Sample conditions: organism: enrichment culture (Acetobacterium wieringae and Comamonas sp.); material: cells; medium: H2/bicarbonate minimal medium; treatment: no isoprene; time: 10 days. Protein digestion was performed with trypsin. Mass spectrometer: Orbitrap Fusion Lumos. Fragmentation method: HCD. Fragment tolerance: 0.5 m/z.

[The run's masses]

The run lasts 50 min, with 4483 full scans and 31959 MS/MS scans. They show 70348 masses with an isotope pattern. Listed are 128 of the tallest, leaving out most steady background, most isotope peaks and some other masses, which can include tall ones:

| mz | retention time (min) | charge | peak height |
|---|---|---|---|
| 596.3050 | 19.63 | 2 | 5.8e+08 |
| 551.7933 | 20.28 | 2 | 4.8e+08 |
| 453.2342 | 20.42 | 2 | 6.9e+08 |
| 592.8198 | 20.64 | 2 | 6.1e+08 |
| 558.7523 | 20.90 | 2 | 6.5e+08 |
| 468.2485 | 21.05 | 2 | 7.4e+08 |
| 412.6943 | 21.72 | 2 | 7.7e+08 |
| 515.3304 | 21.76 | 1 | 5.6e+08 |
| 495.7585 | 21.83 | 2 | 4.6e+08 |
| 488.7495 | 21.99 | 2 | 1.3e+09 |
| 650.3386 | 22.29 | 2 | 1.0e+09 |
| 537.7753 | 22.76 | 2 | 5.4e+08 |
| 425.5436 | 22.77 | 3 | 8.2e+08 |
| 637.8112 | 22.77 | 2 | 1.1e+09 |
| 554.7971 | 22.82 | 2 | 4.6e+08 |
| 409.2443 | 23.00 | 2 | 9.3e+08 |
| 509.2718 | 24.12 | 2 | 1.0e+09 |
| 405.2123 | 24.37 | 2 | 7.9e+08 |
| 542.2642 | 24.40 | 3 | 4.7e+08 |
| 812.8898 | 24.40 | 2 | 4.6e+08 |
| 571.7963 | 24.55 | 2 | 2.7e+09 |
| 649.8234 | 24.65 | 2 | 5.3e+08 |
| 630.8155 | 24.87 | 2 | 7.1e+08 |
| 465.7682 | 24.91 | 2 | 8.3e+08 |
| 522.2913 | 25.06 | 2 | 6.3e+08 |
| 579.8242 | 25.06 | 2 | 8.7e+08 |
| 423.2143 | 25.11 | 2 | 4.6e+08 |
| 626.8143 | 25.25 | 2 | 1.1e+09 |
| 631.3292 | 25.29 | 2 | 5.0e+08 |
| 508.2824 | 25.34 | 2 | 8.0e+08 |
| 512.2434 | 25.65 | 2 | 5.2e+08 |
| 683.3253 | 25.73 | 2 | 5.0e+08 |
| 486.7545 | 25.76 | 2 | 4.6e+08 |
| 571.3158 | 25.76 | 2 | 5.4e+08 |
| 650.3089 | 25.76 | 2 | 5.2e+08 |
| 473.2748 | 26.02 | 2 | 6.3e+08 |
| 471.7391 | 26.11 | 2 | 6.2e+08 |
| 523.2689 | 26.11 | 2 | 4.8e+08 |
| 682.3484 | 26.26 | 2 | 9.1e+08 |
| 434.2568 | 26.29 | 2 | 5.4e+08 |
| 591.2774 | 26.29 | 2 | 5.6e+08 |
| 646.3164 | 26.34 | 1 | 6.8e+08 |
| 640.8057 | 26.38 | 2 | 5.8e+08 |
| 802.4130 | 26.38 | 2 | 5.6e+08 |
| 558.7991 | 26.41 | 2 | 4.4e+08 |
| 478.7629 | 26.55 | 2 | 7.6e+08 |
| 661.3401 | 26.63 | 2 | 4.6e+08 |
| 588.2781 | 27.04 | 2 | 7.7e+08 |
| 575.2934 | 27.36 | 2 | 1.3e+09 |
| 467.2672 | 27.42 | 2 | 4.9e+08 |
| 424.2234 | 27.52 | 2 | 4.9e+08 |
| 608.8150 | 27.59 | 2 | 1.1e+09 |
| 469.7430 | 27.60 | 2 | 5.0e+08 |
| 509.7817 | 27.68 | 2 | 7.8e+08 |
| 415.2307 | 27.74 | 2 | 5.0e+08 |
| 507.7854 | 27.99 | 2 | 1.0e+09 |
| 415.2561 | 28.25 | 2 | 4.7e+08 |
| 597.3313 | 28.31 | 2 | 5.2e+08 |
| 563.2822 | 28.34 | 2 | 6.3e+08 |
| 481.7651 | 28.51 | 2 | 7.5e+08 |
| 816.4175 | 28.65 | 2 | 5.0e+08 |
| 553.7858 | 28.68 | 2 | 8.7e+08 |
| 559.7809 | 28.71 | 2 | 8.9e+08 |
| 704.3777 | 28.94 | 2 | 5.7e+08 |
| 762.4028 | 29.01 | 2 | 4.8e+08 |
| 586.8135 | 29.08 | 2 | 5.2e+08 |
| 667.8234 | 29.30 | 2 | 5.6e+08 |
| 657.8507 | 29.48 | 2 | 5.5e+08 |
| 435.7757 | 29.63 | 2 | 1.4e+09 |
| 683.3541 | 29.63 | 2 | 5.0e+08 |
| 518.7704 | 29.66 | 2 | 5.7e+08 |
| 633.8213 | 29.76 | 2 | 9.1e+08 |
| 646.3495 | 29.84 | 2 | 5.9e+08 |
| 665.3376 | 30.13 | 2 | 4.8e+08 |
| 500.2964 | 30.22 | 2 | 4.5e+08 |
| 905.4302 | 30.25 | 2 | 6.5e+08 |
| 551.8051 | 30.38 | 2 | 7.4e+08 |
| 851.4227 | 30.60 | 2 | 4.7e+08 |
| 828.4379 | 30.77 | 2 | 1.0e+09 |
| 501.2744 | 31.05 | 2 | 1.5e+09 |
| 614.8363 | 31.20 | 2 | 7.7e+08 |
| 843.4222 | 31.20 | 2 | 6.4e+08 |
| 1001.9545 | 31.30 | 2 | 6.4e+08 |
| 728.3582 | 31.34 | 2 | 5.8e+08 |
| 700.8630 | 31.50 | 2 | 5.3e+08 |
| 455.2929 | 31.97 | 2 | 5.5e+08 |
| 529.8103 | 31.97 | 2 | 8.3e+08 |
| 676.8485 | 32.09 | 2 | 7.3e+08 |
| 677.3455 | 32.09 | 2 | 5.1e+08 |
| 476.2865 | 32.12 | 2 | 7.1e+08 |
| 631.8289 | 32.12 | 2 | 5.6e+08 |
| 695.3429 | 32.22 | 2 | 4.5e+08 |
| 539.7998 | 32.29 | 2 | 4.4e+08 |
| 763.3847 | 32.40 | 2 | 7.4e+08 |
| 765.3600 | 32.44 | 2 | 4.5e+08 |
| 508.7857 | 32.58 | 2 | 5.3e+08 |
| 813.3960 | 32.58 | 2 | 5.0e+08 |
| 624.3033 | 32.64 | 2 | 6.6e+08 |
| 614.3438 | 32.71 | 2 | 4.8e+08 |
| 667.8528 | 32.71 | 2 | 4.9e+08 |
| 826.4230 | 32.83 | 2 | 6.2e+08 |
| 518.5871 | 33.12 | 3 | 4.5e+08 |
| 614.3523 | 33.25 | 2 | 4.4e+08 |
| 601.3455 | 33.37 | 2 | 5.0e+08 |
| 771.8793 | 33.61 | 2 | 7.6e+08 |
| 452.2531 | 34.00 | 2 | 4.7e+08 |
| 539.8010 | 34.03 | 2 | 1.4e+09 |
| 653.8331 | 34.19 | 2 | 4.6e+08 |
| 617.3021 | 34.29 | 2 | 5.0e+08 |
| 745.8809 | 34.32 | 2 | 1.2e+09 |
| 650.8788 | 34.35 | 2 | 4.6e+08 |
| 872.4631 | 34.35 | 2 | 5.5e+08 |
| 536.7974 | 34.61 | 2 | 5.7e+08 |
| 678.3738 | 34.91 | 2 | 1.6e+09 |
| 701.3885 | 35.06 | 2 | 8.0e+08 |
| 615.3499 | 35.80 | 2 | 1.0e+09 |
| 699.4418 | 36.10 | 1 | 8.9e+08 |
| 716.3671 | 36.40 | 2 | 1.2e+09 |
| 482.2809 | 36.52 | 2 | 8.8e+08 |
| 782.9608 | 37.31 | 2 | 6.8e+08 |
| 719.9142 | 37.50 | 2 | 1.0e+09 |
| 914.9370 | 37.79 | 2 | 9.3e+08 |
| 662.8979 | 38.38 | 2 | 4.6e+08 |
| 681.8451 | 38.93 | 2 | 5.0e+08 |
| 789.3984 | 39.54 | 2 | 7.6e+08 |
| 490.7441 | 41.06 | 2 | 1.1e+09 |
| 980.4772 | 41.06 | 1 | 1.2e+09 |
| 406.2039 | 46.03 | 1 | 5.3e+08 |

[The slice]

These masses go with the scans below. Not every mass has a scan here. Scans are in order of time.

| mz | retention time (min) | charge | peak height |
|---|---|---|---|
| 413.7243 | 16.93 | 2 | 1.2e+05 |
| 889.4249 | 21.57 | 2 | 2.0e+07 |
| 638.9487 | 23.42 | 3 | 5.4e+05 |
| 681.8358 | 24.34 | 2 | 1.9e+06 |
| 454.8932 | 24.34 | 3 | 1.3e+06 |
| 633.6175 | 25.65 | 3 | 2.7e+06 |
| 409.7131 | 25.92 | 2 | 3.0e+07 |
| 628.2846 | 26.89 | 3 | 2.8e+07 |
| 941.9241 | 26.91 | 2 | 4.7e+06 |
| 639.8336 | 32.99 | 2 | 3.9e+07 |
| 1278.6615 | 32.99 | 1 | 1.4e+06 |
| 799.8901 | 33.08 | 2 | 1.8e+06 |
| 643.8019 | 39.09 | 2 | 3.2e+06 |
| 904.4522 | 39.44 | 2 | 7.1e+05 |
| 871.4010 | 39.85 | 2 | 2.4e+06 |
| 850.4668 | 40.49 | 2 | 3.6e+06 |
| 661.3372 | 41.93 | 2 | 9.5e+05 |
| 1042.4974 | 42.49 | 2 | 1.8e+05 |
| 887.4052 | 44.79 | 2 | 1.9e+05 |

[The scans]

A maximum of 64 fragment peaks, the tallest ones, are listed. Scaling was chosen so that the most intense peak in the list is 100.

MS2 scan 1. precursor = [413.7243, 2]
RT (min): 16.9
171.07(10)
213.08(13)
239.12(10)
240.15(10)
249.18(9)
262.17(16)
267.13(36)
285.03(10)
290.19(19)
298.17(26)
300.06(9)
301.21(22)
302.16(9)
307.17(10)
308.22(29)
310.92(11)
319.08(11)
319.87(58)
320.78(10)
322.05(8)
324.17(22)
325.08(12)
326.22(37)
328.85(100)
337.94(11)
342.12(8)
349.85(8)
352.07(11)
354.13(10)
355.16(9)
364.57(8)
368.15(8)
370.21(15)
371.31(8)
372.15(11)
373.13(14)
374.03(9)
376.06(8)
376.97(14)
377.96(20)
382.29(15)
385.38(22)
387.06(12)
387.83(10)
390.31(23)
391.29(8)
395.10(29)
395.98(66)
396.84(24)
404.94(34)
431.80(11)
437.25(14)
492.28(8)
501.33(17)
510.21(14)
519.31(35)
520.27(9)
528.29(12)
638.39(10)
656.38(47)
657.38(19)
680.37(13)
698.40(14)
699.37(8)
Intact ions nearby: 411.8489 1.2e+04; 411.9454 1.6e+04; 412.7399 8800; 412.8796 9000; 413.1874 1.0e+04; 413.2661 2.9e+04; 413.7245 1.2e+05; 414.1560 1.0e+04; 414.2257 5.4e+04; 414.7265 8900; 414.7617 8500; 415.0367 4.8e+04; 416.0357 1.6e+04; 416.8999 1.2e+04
Interpreted peaks: y5++ = 328.85, y5+ = 656.38, y4+ = 519.31, prec-H2O++ = 404.94, b3+ = 308.22, y3+ = 390.31, b3-H2O+ = 290.19, y5+ iso1 = 657.38, y4-H2O+ = 501.33, y2+ = 262.17, b4+ = 437.25, b6+ = 680.37, b2+ = 171.07, y5-H2O+ = 638.39, y4+ iso1 = 520.27, y3+ iso1 = 391.29
Best hit: GLHEKDK
Estimated probability: 99%

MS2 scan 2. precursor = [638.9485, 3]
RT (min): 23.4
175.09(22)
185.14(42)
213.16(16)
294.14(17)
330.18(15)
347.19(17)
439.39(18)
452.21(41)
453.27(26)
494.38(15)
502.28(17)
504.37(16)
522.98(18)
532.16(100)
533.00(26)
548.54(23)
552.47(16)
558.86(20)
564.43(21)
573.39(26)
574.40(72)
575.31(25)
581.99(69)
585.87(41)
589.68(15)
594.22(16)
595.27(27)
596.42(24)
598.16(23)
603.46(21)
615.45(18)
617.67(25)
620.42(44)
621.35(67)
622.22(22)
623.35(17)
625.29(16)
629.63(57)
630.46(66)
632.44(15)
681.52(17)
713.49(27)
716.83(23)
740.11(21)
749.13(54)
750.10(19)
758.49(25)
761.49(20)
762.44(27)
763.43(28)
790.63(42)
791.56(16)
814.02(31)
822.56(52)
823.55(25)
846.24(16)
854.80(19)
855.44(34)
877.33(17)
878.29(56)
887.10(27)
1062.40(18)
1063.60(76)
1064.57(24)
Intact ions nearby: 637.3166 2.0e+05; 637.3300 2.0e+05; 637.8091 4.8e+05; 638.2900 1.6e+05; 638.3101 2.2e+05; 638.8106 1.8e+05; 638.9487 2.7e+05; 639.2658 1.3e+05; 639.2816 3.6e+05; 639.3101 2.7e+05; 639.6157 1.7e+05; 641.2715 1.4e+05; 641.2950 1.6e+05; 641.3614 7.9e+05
Interpreted peaks: y13++ = 749.13, y14++ = 822.56, y12++ = 713.49, y15++ = 887.10, y5+ = 573.39, y10++ = 598.16, y2+ = 294.14, y4+ = 502.28
Best hit: AAEM(+15.99)ATEHLEENAAHM(+15.99)K
Estimated probability: 90%

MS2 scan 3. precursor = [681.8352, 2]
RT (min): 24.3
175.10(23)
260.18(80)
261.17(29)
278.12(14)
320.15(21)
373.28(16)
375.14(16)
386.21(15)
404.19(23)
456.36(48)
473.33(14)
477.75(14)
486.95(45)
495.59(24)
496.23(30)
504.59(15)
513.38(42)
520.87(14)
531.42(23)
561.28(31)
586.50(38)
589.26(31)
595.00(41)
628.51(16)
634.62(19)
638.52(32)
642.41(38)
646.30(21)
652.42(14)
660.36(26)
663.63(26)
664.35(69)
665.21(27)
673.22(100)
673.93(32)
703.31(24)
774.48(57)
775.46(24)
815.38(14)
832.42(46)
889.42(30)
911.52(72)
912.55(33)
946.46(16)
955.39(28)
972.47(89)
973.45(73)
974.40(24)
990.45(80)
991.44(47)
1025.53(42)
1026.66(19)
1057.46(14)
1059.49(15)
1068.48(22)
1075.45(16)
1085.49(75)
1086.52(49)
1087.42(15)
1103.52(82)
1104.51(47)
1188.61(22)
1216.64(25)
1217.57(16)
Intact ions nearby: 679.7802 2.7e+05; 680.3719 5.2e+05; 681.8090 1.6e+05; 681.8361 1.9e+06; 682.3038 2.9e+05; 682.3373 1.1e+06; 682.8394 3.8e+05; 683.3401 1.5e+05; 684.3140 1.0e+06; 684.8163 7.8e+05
Interpreted peaks: prec-H2O++ = 673.22, b10+ = 1103.52, y2+ = 260.18, b9+ = 990.45, b10-H2O+ = 1085.49, y8+ = 911.52, y7+ = 774.48, b10-H2O+ iso1 = 1086.52, y8++ or y4-H2O+ = 456.36, b10+ iso1 = 1104.51, b9+ iso1 = 991.44, b7+ = 832.42, y9++ or y5-H2O+ = 513.38, y9+ = 1025.53, y10++ = 595.00, y8+ iso1 = 912.55, y11++ = 638.52, b5+ = 589.26, a5+ = 561.28, b8+ = 889.42, y6+ = 660.36, b11+ = 1216.64, b6+ = 703.31, y7+ iso1 = 775.46, y5+ = 531.42, b2+ = 175.10, y10+ = 1188.61, b3-H2O+ = 320.15, y9+ iso1 = 1026.66, y3+ = 373.28, b11+ iso1 = 1217.57, b7-NH3+ = 815.38
Best hit: SSYNHNEGTIIK
Estimated probability: 99%

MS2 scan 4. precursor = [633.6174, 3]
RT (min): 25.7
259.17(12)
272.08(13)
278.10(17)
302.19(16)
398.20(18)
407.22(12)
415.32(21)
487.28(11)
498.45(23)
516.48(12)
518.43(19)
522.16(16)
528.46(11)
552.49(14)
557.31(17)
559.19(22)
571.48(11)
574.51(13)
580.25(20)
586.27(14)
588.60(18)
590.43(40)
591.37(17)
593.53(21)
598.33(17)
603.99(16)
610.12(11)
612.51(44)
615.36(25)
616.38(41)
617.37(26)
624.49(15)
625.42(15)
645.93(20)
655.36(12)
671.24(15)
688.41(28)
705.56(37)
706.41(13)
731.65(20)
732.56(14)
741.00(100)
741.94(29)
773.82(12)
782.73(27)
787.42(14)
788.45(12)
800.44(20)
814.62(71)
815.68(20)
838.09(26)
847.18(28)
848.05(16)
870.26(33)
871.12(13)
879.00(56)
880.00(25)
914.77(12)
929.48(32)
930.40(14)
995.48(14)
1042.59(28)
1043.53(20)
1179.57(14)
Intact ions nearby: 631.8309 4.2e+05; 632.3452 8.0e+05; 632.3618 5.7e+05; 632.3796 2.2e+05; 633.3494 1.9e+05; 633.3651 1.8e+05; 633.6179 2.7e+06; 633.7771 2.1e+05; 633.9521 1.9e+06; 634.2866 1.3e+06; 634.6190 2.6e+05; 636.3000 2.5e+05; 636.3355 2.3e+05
Compared with scan 2, this peptide measures about 15.99 Da lighter. Moved by the same mass, divided by the ion's charge: that scan's y2+ to 278.10, y5+ to 557.31, y10++ to 590.43, y12++ to 705.56, y13++ to 741.00.
Interpreted peaks: y13++ = 741.00, y14++ = 814.62, y15++ = 879.00, y10++ = 590.43, y12++ = 705.56, y8+ = 929.48, y9+ = 1042.59, y3+ = 415.32, y9+ iso1 = 1043.53, y7+ = 800.44, y3-NH3+ = 398.20, y2+ = 278.10, y5+ = 557.31, y9++ = 522.16, y6+ = 671.24, y10+ = 1179.57, y8+ iso1 = 930.40, b3+ = 272.08, y16++ = 914.77
Best hit: AAEM(+15.99)ATEHLEENAAHMK
Estimated probability: 99%

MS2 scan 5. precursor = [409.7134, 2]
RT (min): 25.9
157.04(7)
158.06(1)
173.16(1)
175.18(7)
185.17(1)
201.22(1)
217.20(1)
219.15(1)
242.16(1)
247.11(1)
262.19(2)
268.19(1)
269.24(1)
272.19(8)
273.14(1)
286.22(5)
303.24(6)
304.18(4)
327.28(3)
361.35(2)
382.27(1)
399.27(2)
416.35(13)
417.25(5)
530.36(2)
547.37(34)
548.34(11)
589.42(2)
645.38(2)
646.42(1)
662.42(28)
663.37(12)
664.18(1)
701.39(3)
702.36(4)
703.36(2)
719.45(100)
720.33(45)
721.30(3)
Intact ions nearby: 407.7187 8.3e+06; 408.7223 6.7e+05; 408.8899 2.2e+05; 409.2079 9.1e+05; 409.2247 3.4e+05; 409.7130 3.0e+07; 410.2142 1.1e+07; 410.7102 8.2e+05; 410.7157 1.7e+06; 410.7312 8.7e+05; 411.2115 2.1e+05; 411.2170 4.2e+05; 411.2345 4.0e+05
Interpreted peaks: y6+ = 719.45, y6+ iso1 = 720.33, y4+ = 547.37, y5+ = 662.42, y3+ = 416.35, y5+ iso1 = 663.37, y4+ iso1 = 548.34, b3+ = 272.19, y1+ = 175.18, y2+ = 303.24, y2-NH3+ = 286.22, y3+ iso1 = 417.25, y6-NH3+ = 702.36, y6-H2O+ = 701.39, y3-NH3+ = 399.27, y6-NH3+ iso1 = 703.36
Best hit: VGDMLQR
Estimated probability: 99%

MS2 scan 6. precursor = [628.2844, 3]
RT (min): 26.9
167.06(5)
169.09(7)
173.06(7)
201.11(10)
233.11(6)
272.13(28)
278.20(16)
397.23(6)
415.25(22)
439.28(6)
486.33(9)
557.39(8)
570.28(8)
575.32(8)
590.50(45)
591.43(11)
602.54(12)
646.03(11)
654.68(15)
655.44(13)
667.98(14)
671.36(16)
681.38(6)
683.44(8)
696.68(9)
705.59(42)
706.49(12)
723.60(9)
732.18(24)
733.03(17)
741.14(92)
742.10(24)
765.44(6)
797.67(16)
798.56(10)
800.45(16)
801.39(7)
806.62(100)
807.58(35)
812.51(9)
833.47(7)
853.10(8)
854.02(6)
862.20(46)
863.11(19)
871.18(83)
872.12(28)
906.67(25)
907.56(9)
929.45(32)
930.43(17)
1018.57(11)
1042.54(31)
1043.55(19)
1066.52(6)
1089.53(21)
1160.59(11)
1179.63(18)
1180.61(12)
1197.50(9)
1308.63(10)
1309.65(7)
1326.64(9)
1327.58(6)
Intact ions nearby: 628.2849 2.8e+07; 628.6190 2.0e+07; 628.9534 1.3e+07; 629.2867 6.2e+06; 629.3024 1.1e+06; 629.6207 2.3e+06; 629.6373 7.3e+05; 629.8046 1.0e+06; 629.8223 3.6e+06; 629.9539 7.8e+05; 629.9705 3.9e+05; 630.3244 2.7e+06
Relative to scan 4, the neutral mass is about 16.00 Da lighter. Recurring here: scan 4's y6+, y7+, y8+, y9+, y10+, y10++, y12++ and y13++. Shifted by that mass, divided by the ion's charge: scan 4's y14++ to 806.62, y15++ to 871.18, y16++ to 906.67.
Interpreted peaks: y14++ = 806.62, y13++ = 741.14, y15++ = 871.18, y10++ = 590.50, y12++ = 705.59, y8+ = 929.45, y9+ = 1042.54, b3+ = 272.13, y16++ = 906.67, y3+ = 415.25, y9+ iso1 = 1043.55, y10+ = 1179.63, y8+ iso1 = 930.43, y7+ = 800.45, y2+ = 278.20, y6+ = 671.36, y11++ or b12-H2O++ = 654.68, y10+ iso1 = 1180.61, y11-H2O++ = 646.03, y11+ = 1308.63, b12+ = 1326.64, y4+ = 486.33, b6+ = 575.32, y5+ = 557.39, y11+ iso1 = 1309.65, y7+ iso1 = 801.39, b12+ iso1 = 1327.58, y3-H2O+ = 397.23
Best hit: AAEMATEHLEENAAHMK
Estimated probability: 99%

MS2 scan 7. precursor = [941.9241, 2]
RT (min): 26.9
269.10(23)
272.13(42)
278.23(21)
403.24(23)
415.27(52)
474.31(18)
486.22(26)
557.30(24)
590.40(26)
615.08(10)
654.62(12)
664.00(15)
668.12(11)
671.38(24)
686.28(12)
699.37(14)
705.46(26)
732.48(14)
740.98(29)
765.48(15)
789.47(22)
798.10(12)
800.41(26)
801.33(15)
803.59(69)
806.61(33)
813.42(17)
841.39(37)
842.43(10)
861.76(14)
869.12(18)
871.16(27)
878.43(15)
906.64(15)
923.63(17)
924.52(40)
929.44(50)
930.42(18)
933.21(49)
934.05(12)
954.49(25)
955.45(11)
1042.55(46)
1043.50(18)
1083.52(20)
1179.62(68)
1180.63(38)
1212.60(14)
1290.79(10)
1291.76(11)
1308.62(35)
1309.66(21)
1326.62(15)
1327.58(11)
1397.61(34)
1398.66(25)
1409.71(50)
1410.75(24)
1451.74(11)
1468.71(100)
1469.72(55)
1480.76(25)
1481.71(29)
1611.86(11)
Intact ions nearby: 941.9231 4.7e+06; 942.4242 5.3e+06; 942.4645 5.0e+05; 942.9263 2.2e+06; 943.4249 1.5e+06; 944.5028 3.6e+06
The same neutral mass as scan 6, in a different charge state and at about the same time. Recurring here: scan 6's y10+, y10++, y11+, y12++, y13++, y14++, y15++ and y16++.
Interpreted peaks: b14+ = 1468.71, b15++ = 803.59, y10+ = 1179.62, b14+ iso1 = 1469.72, y3+ = 415.27, y8+ = 929.44, y12+ = 1409.71, prec-H2O++ = 933.21, y9+ = 1042.55, b3+ = 272.13, y10+ iso1 = 1180.63, b8+ = 841.39, y11+ = 1308.62, b13+ = 1397.61, y14++ = 806.61, y13++ = 740.98, y13+ iso1 = 1481.71, y15++ = 871.16, y10++ = 590.40, y12++ = 705.46, y7+ = 800.41, y4+ = 486.22, y13+ = 1480.76, b9+ = 954.49, b13+ iso1 = 1398.66, y5+ or b6-H2O+ = 557.30, y6+ = 671.38, y12+ iso1 = 1410.75, b4+ = 403.24, y11+ iso1 = 1309.66, y2+ = 278.23, b10+ = 1083.52, y8+ iso1 = 930.42, b16++ = 869.12, b5+ = 474.31, y9+ iso1 = 1043.50, a8+ = 813.42, b12+ = 1326.62, b12++ = 664.00, y7+ iso1 = 801.33, y16++ = 906.64, b11+ = 1212.60, b13++ = 699.37, b7-H2O+ = 686.28, b14-NH3+ = 1451.74, b12+ iso1 = 1327.58, y14+ = 1611.86, b9+ iso1 = 955.45, b8+ iso1 = 842.43
Best hit: AAEMATEHLEENAAHMK
Estimated probability: 99%

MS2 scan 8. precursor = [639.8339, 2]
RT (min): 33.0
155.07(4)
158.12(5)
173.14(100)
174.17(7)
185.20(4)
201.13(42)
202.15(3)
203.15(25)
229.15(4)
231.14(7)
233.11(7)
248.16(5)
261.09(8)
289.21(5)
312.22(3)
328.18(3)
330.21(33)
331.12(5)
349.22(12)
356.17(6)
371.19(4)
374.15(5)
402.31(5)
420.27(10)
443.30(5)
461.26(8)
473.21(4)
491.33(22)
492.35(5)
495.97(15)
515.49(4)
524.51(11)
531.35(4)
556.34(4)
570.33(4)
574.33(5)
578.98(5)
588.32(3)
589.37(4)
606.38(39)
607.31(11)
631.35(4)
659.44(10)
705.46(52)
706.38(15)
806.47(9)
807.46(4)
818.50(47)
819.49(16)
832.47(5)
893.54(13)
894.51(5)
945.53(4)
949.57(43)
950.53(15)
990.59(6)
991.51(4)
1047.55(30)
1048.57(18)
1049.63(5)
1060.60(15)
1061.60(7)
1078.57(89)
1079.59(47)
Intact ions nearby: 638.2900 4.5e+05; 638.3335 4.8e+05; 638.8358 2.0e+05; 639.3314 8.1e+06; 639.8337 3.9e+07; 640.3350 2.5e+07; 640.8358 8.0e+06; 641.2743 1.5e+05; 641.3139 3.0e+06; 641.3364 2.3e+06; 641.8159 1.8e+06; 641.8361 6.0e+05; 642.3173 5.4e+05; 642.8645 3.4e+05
Interpreted peaks: a2+ = 173.14, y10+ = 1078.57, y7+ = 705.46, y8+ = 818.50, y10+ iso1 = 1079.59, y9+ = 949.57, b2+ = 201.13, y6+ = 606.38, b3+ = 330.21, y5+ = 491.33, y8+ iso1 = 819.49, y9+ iso1 = 950.53, y7+ iso1 = 706.38, y10-H2O+ = 1060.60, y3+ = 349.22, y6+ iso1 = 607.31, y4+ = 420.27, b4+ = 461.26, y2-NH3+ = 231.14, y4-H2O+ = 402.31, y2+ = 248.16, b5+ = 574.33, b4-H2O+ = 443.30, y5+ iso1 = 492.35, b5-H2O+ = 556.34, y5-H2O+ = 473.21, y6-H2O+ = 588.32, b3-H2O+ = 312.22
Best hit: TVEMLVDAATTK
Estimated probability: 99%

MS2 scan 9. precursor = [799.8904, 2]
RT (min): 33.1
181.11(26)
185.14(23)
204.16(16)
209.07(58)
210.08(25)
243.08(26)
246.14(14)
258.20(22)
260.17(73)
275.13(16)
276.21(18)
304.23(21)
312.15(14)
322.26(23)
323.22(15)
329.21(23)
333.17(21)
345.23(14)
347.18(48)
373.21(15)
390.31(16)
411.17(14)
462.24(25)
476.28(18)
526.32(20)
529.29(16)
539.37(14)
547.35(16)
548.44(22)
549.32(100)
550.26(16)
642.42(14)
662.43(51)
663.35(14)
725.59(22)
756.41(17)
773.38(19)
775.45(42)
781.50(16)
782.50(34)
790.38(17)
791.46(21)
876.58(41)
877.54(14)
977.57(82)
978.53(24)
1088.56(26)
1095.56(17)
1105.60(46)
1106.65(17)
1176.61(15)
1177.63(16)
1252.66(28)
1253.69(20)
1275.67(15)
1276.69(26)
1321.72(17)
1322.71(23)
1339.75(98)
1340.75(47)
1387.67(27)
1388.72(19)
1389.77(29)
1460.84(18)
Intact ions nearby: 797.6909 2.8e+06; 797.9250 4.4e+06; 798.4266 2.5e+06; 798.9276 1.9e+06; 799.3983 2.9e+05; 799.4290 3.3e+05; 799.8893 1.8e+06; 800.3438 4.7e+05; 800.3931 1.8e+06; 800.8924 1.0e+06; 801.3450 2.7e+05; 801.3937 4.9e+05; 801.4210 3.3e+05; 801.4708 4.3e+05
Interpreted peaks: y5+ = 549.32, y12+ = 1339.75, y9+ = 977.57, b2+ = 260.17, y6+ = 662.43, b3+ = 347.18, y12+ iso1 = 1340.75, y10+ = 1105.60, y7+ = 775.45, y8+ = 876.58, y11+ = 1252.66, y10-NH3+ = 1088.56, b2-NH3+ = 243.08, y4+ = 462.24, y9+ iso1 = 978.53, b3-H2O+ = 329.21, y12-NH3+ = 1322.71, y3+ = 333.17, y11+ iso1 = 1253.69, b4-H2O+ = 476.28, y10+ iso1 = 1106.65, y12-H2O+ = 1321.72, y2+ = 204.16, y5+ iso1 = 550.26, y8+ iso1 = 877.54, y6+ iso1 = 663.35
Best hit: MQSFQTTLISEEGK
Estimated probability: 99%

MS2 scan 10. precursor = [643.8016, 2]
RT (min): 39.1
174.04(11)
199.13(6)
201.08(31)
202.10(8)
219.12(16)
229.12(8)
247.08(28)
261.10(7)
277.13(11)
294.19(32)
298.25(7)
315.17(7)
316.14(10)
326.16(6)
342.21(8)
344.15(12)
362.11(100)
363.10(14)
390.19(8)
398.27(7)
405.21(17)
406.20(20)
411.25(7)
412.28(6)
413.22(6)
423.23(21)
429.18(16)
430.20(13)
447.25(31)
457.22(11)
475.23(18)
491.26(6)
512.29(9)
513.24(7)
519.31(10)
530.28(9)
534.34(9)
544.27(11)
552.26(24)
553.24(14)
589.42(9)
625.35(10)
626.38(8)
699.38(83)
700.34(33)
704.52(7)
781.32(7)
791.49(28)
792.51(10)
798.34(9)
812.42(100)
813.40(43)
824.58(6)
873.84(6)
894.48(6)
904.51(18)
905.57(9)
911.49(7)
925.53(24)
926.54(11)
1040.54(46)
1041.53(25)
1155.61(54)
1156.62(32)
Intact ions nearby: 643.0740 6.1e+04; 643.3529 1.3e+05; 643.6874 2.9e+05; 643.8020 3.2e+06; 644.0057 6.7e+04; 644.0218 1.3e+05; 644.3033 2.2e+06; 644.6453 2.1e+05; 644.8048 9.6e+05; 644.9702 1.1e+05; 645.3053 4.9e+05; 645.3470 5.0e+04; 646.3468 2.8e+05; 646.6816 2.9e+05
Interpreted peaks: y6+ = 812.42, b3+ = 362.11, y5+ = 699.38, y9+ = 1155.61, y8+ = 1040.54, y6+ iso1 = 813.40, y5+ iso1 = 700.34, y2+ = 294.19, y9+ iso1 = 1156.62, a4+ = 447.25, b2+ = 247.08, y8+ iso1 = 1041.53, y7+ = 925.53, y4+ = 552.26, y3+ = 423.23, y3-NH3+ = 406.20, b4+ = 475.23, y3-H2O+ = 405.21, a2+ = 219.12, b3+ iso1 = 363.10, b3-H2O+ = 344.15, y7+ iso1 = 926.54, y2-NH3+ = 277.13, b4-H2O+ = 457.22, y4-H2O+ = 534.34, b2-H2O+ = 229.12
Best hit: MDDIIFEEFK
Estimated probability: 99%

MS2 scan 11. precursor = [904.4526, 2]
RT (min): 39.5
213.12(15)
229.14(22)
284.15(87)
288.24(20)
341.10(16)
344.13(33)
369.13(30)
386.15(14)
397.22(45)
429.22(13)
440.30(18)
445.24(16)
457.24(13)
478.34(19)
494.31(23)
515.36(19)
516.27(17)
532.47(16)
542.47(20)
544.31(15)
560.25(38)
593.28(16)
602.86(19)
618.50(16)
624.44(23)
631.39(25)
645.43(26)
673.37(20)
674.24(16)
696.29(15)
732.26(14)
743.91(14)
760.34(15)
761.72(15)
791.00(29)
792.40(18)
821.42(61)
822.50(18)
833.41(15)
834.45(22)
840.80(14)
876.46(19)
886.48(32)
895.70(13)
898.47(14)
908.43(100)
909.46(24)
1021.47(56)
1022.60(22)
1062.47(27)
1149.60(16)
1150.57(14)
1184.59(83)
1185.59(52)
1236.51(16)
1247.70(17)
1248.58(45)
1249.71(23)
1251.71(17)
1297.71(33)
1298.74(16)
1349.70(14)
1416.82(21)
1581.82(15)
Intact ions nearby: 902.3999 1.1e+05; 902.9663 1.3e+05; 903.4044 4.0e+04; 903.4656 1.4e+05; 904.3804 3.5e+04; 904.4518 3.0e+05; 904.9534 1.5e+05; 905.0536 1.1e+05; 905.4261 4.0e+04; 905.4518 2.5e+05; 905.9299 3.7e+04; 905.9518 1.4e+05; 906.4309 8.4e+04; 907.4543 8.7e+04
Interpreted peaks: y8+ = 908.43, y10+ = 1184.59, y7+ = 821.42, y9+ = 1021.47, y10+ iso1 = 1185.59, y11+ = 1297.71, y14++ = 791.00, y8+ iso1 = 909.46, b6+ = 624.44, b5-NH3+ = 494.31, y9+ iso1 = 1022.60, y4+ = 478.34, y7+ iso1 = 822.50, y5+ = 593.28, y11+ iso1 = 1298.74, prec-H2O++ = 895.70
Best hit: LNPGEIYISPMDLSMK
Estimated probability: 99%

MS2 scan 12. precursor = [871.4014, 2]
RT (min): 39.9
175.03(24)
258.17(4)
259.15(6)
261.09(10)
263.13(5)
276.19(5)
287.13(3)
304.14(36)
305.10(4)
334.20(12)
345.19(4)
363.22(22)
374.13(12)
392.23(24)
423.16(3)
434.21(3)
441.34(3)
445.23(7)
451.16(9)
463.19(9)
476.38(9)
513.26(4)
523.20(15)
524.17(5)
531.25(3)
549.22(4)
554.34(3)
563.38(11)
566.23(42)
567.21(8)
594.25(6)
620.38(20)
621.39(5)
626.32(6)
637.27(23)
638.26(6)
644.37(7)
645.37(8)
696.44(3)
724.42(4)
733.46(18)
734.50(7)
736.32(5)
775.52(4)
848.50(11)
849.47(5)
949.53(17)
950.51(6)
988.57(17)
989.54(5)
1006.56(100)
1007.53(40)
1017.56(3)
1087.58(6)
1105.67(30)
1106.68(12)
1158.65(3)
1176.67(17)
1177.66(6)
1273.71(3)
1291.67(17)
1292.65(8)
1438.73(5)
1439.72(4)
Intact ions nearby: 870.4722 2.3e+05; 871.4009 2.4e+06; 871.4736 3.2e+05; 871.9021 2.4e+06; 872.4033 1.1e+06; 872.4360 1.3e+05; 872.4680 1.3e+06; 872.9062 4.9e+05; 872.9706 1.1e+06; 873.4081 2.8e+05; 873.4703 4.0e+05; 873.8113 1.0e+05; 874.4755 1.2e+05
Interpreted peaks: y10+ = 1006.56, b4+ = 566.23, y10+ iso1 = 1007.53, b2+ = 304.14, y11+ = 1105.67, b1+ = 175.03, b5+ = 637.27, y3+ = 363.22, y6+ = 620.38, y7+ = 733.46, y9+ = 949.53, y12+ = 1176.67, y13+ = 1291.67, y10-H2O+ = 988.57, y11+ iso1 = 1106.68, y8+ = 848.50, y5+ = 563.38, b3+ = 451.16, y4+ = 476.38, y13+ iso1 = 1292.65, b4+ iso1 = 567.21, y7+ iso1 = 734.50, y12+ iso1 = 1177.66, b5+ iso1 = 638.26, y2-NH3+ = 259.15, y9+ iso1 = 950.51, y11-H2O+ = 1087.58, b6+ = 736.32, y6+ iso1 = 621.39, y8+ iso1 = 849.47, b4-NH3+ = 549.22, y2-H2O+ = 258.17, y3-H2O+ = 345.19, y13-H2O+ = 1273.71, y12-H2O+ = 1158.65, b3-NH3+ = 434.21, b2-NH3+ = 287.13, a3+ = 423.16
Best hit: (+43.01)-MEFDAVGTDLGSISEK
Estimated probability: 90%

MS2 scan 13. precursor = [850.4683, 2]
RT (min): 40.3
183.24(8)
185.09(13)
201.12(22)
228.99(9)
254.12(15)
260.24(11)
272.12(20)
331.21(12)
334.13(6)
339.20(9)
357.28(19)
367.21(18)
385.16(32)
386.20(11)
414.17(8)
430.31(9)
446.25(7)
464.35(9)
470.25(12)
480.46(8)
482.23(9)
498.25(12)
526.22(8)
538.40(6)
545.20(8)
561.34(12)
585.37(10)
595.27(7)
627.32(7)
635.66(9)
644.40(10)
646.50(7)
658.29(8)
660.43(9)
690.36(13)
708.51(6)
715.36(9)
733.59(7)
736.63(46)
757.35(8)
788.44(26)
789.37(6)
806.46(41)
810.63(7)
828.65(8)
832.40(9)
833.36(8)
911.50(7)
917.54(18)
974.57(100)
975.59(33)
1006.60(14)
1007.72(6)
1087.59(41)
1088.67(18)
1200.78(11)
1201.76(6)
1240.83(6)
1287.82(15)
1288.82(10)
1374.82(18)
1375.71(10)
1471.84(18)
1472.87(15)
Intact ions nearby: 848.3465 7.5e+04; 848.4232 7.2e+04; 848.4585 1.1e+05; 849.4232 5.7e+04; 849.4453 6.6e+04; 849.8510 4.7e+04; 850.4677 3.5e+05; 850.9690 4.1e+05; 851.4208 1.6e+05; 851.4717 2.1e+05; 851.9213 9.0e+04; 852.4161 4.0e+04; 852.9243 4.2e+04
Interpreted peaks: y9+ = 974.57, y14++ = 736.63, y10+ = 1087.59, y9+ iso1 = 975.59, a4+ = 385.16, y7+ = 788.44, a2+ = 201.12, y13+ = 1374.82, y14+ = 1471.84, y10+ iso1 = 1088.67, y8+ = 917.54, y12+ = 1287.82, y14+ iso1 = 1472.87, y5+ = 561.34, y3+ = 331.21, y11+ = 1200.78, y2+ = 260.24, y12+ iso1 = 1288.82, y12++ = 644.40, y13+ iso1 = 1375.71, a6+ = 585.37, b2+ = 228.99, y4+ = 430.31, y6+ = 660.43, b5-H2O+ = 482.23, b6-H2O+ = 595.27, b7-H2O+ = 708.51, y11+ iso1 = 1201.76, y7+ iso1 = 789.37
Best hit: EVPSSLIGEQVMVALK
Estimated probability: 99%

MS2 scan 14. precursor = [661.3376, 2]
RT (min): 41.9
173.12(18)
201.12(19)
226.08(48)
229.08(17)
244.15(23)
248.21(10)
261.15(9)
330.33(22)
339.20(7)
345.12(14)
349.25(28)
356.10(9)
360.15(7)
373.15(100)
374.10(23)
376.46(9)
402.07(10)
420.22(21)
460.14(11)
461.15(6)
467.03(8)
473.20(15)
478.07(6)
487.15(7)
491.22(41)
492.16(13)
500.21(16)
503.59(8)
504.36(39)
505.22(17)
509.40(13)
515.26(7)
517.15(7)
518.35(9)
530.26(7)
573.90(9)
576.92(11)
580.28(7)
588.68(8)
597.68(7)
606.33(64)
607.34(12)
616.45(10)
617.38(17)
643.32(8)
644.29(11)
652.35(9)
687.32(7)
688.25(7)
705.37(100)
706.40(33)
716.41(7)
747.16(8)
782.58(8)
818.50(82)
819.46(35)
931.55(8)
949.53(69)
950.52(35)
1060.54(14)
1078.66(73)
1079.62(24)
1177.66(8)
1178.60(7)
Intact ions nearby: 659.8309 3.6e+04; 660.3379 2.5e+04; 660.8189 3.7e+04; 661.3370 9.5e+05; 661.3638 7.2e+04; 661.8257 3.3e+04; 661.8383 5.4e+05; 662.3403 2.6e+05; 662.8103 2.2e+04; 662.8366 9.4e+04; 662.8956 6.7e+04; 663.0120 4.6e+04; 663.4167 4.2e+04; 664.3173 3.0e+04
Against scan 8, this peptide measures about 43.01 Da heavier. Recurring here: that scan's y3+, y4+, y5+, y6+, y7+, y8+, y9+ and y10+. Shifted by that mass: that scan's b2+ to 244.15, b3+ to 373.15, b4+ to 504.36, b5+ to 617.38.
Interpreted peaks: y7+ = 705.37, b3+ = 373.15, y8+ = 818.50, y10+ = 1078.66, y9+ = 949.53, y6+ = 606.33, b2-H2O+ = 226.08, y5+ = 491.22, b4+ = 504.36, y8+ iso1 = 819.46, y9+ iso1 = 950.52, y7+ iso1 = 706.40, y3+ = 349.25, y10+ iso1 = 1079.62, b3+ iso1 = 374.10, b2+ = 244.15, y4+ = 420.22, b5+ = 617.38, b4+ iso1 = 505.22, y5-H2O+ = 473.20, y10-H2O+ = 1060.54, a3+ = 345.12, y5+ iso1 = 492.16, y6+ iso1 = 607.34, y2+ = 248.21, prec-H2O++ = 652.35, y9-H2O+ = 931.55, y11+ = 1177.66, y11+ iso1 = 1178.60, y7-H2O+ = 687.32, b6+ = 716.41, y11-H2O++ = 580.28
Best hit: (+43.01)-TVEMLVDAATTK
Estimated probability: 90%

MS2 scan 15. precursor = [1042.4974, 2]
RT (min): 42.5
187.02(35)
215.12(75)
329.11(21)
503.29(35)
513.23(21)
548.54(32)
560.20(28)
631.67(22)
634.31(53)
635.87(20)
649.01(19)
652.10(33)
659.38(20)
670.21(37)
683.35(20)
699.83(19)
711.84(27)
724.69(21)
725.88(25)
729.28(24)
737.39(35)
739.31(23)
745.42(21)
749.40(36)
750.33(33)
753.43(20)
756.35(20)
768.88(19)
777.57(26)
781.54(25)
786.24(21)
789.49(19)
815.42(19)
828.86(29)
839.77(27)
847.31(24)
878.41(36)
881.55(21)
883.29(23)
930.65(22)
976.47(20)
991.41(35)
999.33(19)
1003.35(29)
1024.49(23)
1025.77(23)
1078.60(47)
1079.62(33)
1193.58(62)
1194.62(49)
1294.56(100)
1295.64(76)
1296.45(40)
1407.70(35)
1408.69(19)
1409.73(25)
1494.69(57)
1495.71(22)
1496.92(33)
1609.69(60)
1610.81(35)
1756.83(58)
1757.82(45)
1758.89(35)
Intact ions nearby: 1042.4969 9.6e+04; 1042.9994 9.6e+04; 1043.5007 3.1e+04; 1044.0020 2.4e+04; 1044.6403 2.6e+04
Interpreted peaks: y12+ = 1294.56, y12+ iso1 = 1295.64, b2+ = 215.12, y11+ = 1193.58, y15+ = 1609.69, y16+ = 1756.83, y14+ = 1494.69, y6+ = 634.31, y11+ iso1 = 1194.62, y10+ = 1078.60, y16+ iso1 = 1757.82, y7+ = 749.40, y8+ = 878.41, y9+ = 991.41, y15+ iso1 = 1610.81, y13+ = 1407.70, y5+ = 503.29, y10+ iso1 = 1079.62, y14+ iso1 = 1495.71, y3+ = 329.11, b6-H2O+ = 659.38, y13+ iso1 = 1408.69
Best hit: TLIFDSLTDSLEDMSSGPR
Estimated probability: 99%

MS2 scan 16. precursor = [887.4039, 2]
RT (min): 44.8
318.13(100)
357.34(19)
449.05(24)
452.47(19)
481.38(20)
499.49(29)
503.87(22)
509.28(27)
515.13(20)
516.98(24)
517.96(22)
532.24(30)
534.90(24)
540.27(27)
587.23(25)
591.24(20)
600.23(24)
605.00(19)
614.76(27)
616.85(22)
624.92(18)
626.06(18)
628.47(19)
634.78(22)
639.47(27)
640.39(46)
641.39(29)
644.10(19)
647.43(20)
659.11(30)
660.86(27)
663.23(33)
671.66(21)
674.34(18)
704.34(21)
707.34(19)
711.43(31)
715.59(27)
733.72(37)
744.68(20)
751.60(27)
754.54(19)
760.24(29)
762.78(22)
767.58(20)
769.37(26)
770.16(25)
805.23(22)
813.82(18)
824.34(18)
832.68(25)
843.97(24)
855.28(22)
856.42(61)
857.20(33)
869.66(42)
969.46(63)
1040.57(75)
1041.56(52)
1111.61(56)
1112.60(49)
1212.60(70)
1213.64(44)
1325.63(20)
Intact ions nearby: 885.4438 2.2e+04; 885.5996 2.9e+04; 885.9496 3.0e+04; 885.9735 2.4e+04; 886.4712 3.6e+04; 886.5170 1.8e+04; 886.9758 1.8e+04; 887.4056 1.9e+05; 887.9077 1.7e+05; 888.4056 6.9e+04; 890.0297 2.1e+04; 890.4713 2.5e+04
Interpreted peaks: b3+ = 318.13, y10+ = 1040.57, y12+ = 1212.60, y9+ = 969.46, y8+ = 856.42, y11+ = 1111.61, y10+ iso1 = 1041.56, y11+ iso1 = 1112.60, y6+ = 640.39, y12+ iso1 = 1213.64, b6+ = 663.23, y5+ = 509.28, y7+ = 769.37, y16++ = 843.97, b4+ = 449.05, b8+ = 805.23, y13+ = 1325.63
Best hit: SDDMLTAALSEMGSAFK
Estimated probability: 99%

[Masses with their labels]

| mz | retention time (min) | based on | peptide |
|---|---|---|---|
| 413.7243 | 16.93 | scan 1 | GLHEKDK |
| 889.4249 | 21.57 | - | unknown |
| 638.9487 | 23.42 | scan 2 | AAEM(+15.99)ATEHLEENAAHM(+15.99)K |
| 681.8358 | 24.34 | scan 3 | SSYNHNEGTIIK |
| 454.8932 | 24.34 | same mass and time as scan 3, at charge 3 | SSYNHNEGTIIK |
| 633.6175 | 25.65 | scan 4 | AAEM(+15.99)ATEHLEENAAHMK |
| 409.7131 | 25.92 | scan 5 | VGDMLQR |
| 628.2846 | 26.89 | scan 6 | AAEMATEHLEENAAHMK |
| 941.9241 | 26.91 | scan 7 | AAEMATEHLEENAAHMK |
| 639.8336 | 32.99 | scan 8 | TVEMLVDAATTK |
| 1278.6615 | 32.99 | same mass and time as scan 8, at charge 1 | TVEMLVDAATTK |
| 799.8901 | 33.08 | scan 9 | MQSFQTTLISEEGK |
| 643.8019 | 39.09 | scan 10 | MDDIIFEEFK |
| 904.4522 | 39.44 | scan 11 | LNPGEIYISPMDLSMK |
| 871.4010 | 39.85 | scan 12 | (+43.01)-MEFDAVGTDLGSISEK |
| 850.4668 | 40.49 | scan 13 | EVPSSLIGEQVMVALK |
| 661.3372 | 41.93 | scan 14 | (+43.01)-TVEMLVDAATTK |
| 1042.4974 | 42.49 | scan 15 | TLIFDSLTDSLEDMSSGPR |
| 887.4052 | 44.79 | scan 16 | SDDMLTAALSEMGSAFK |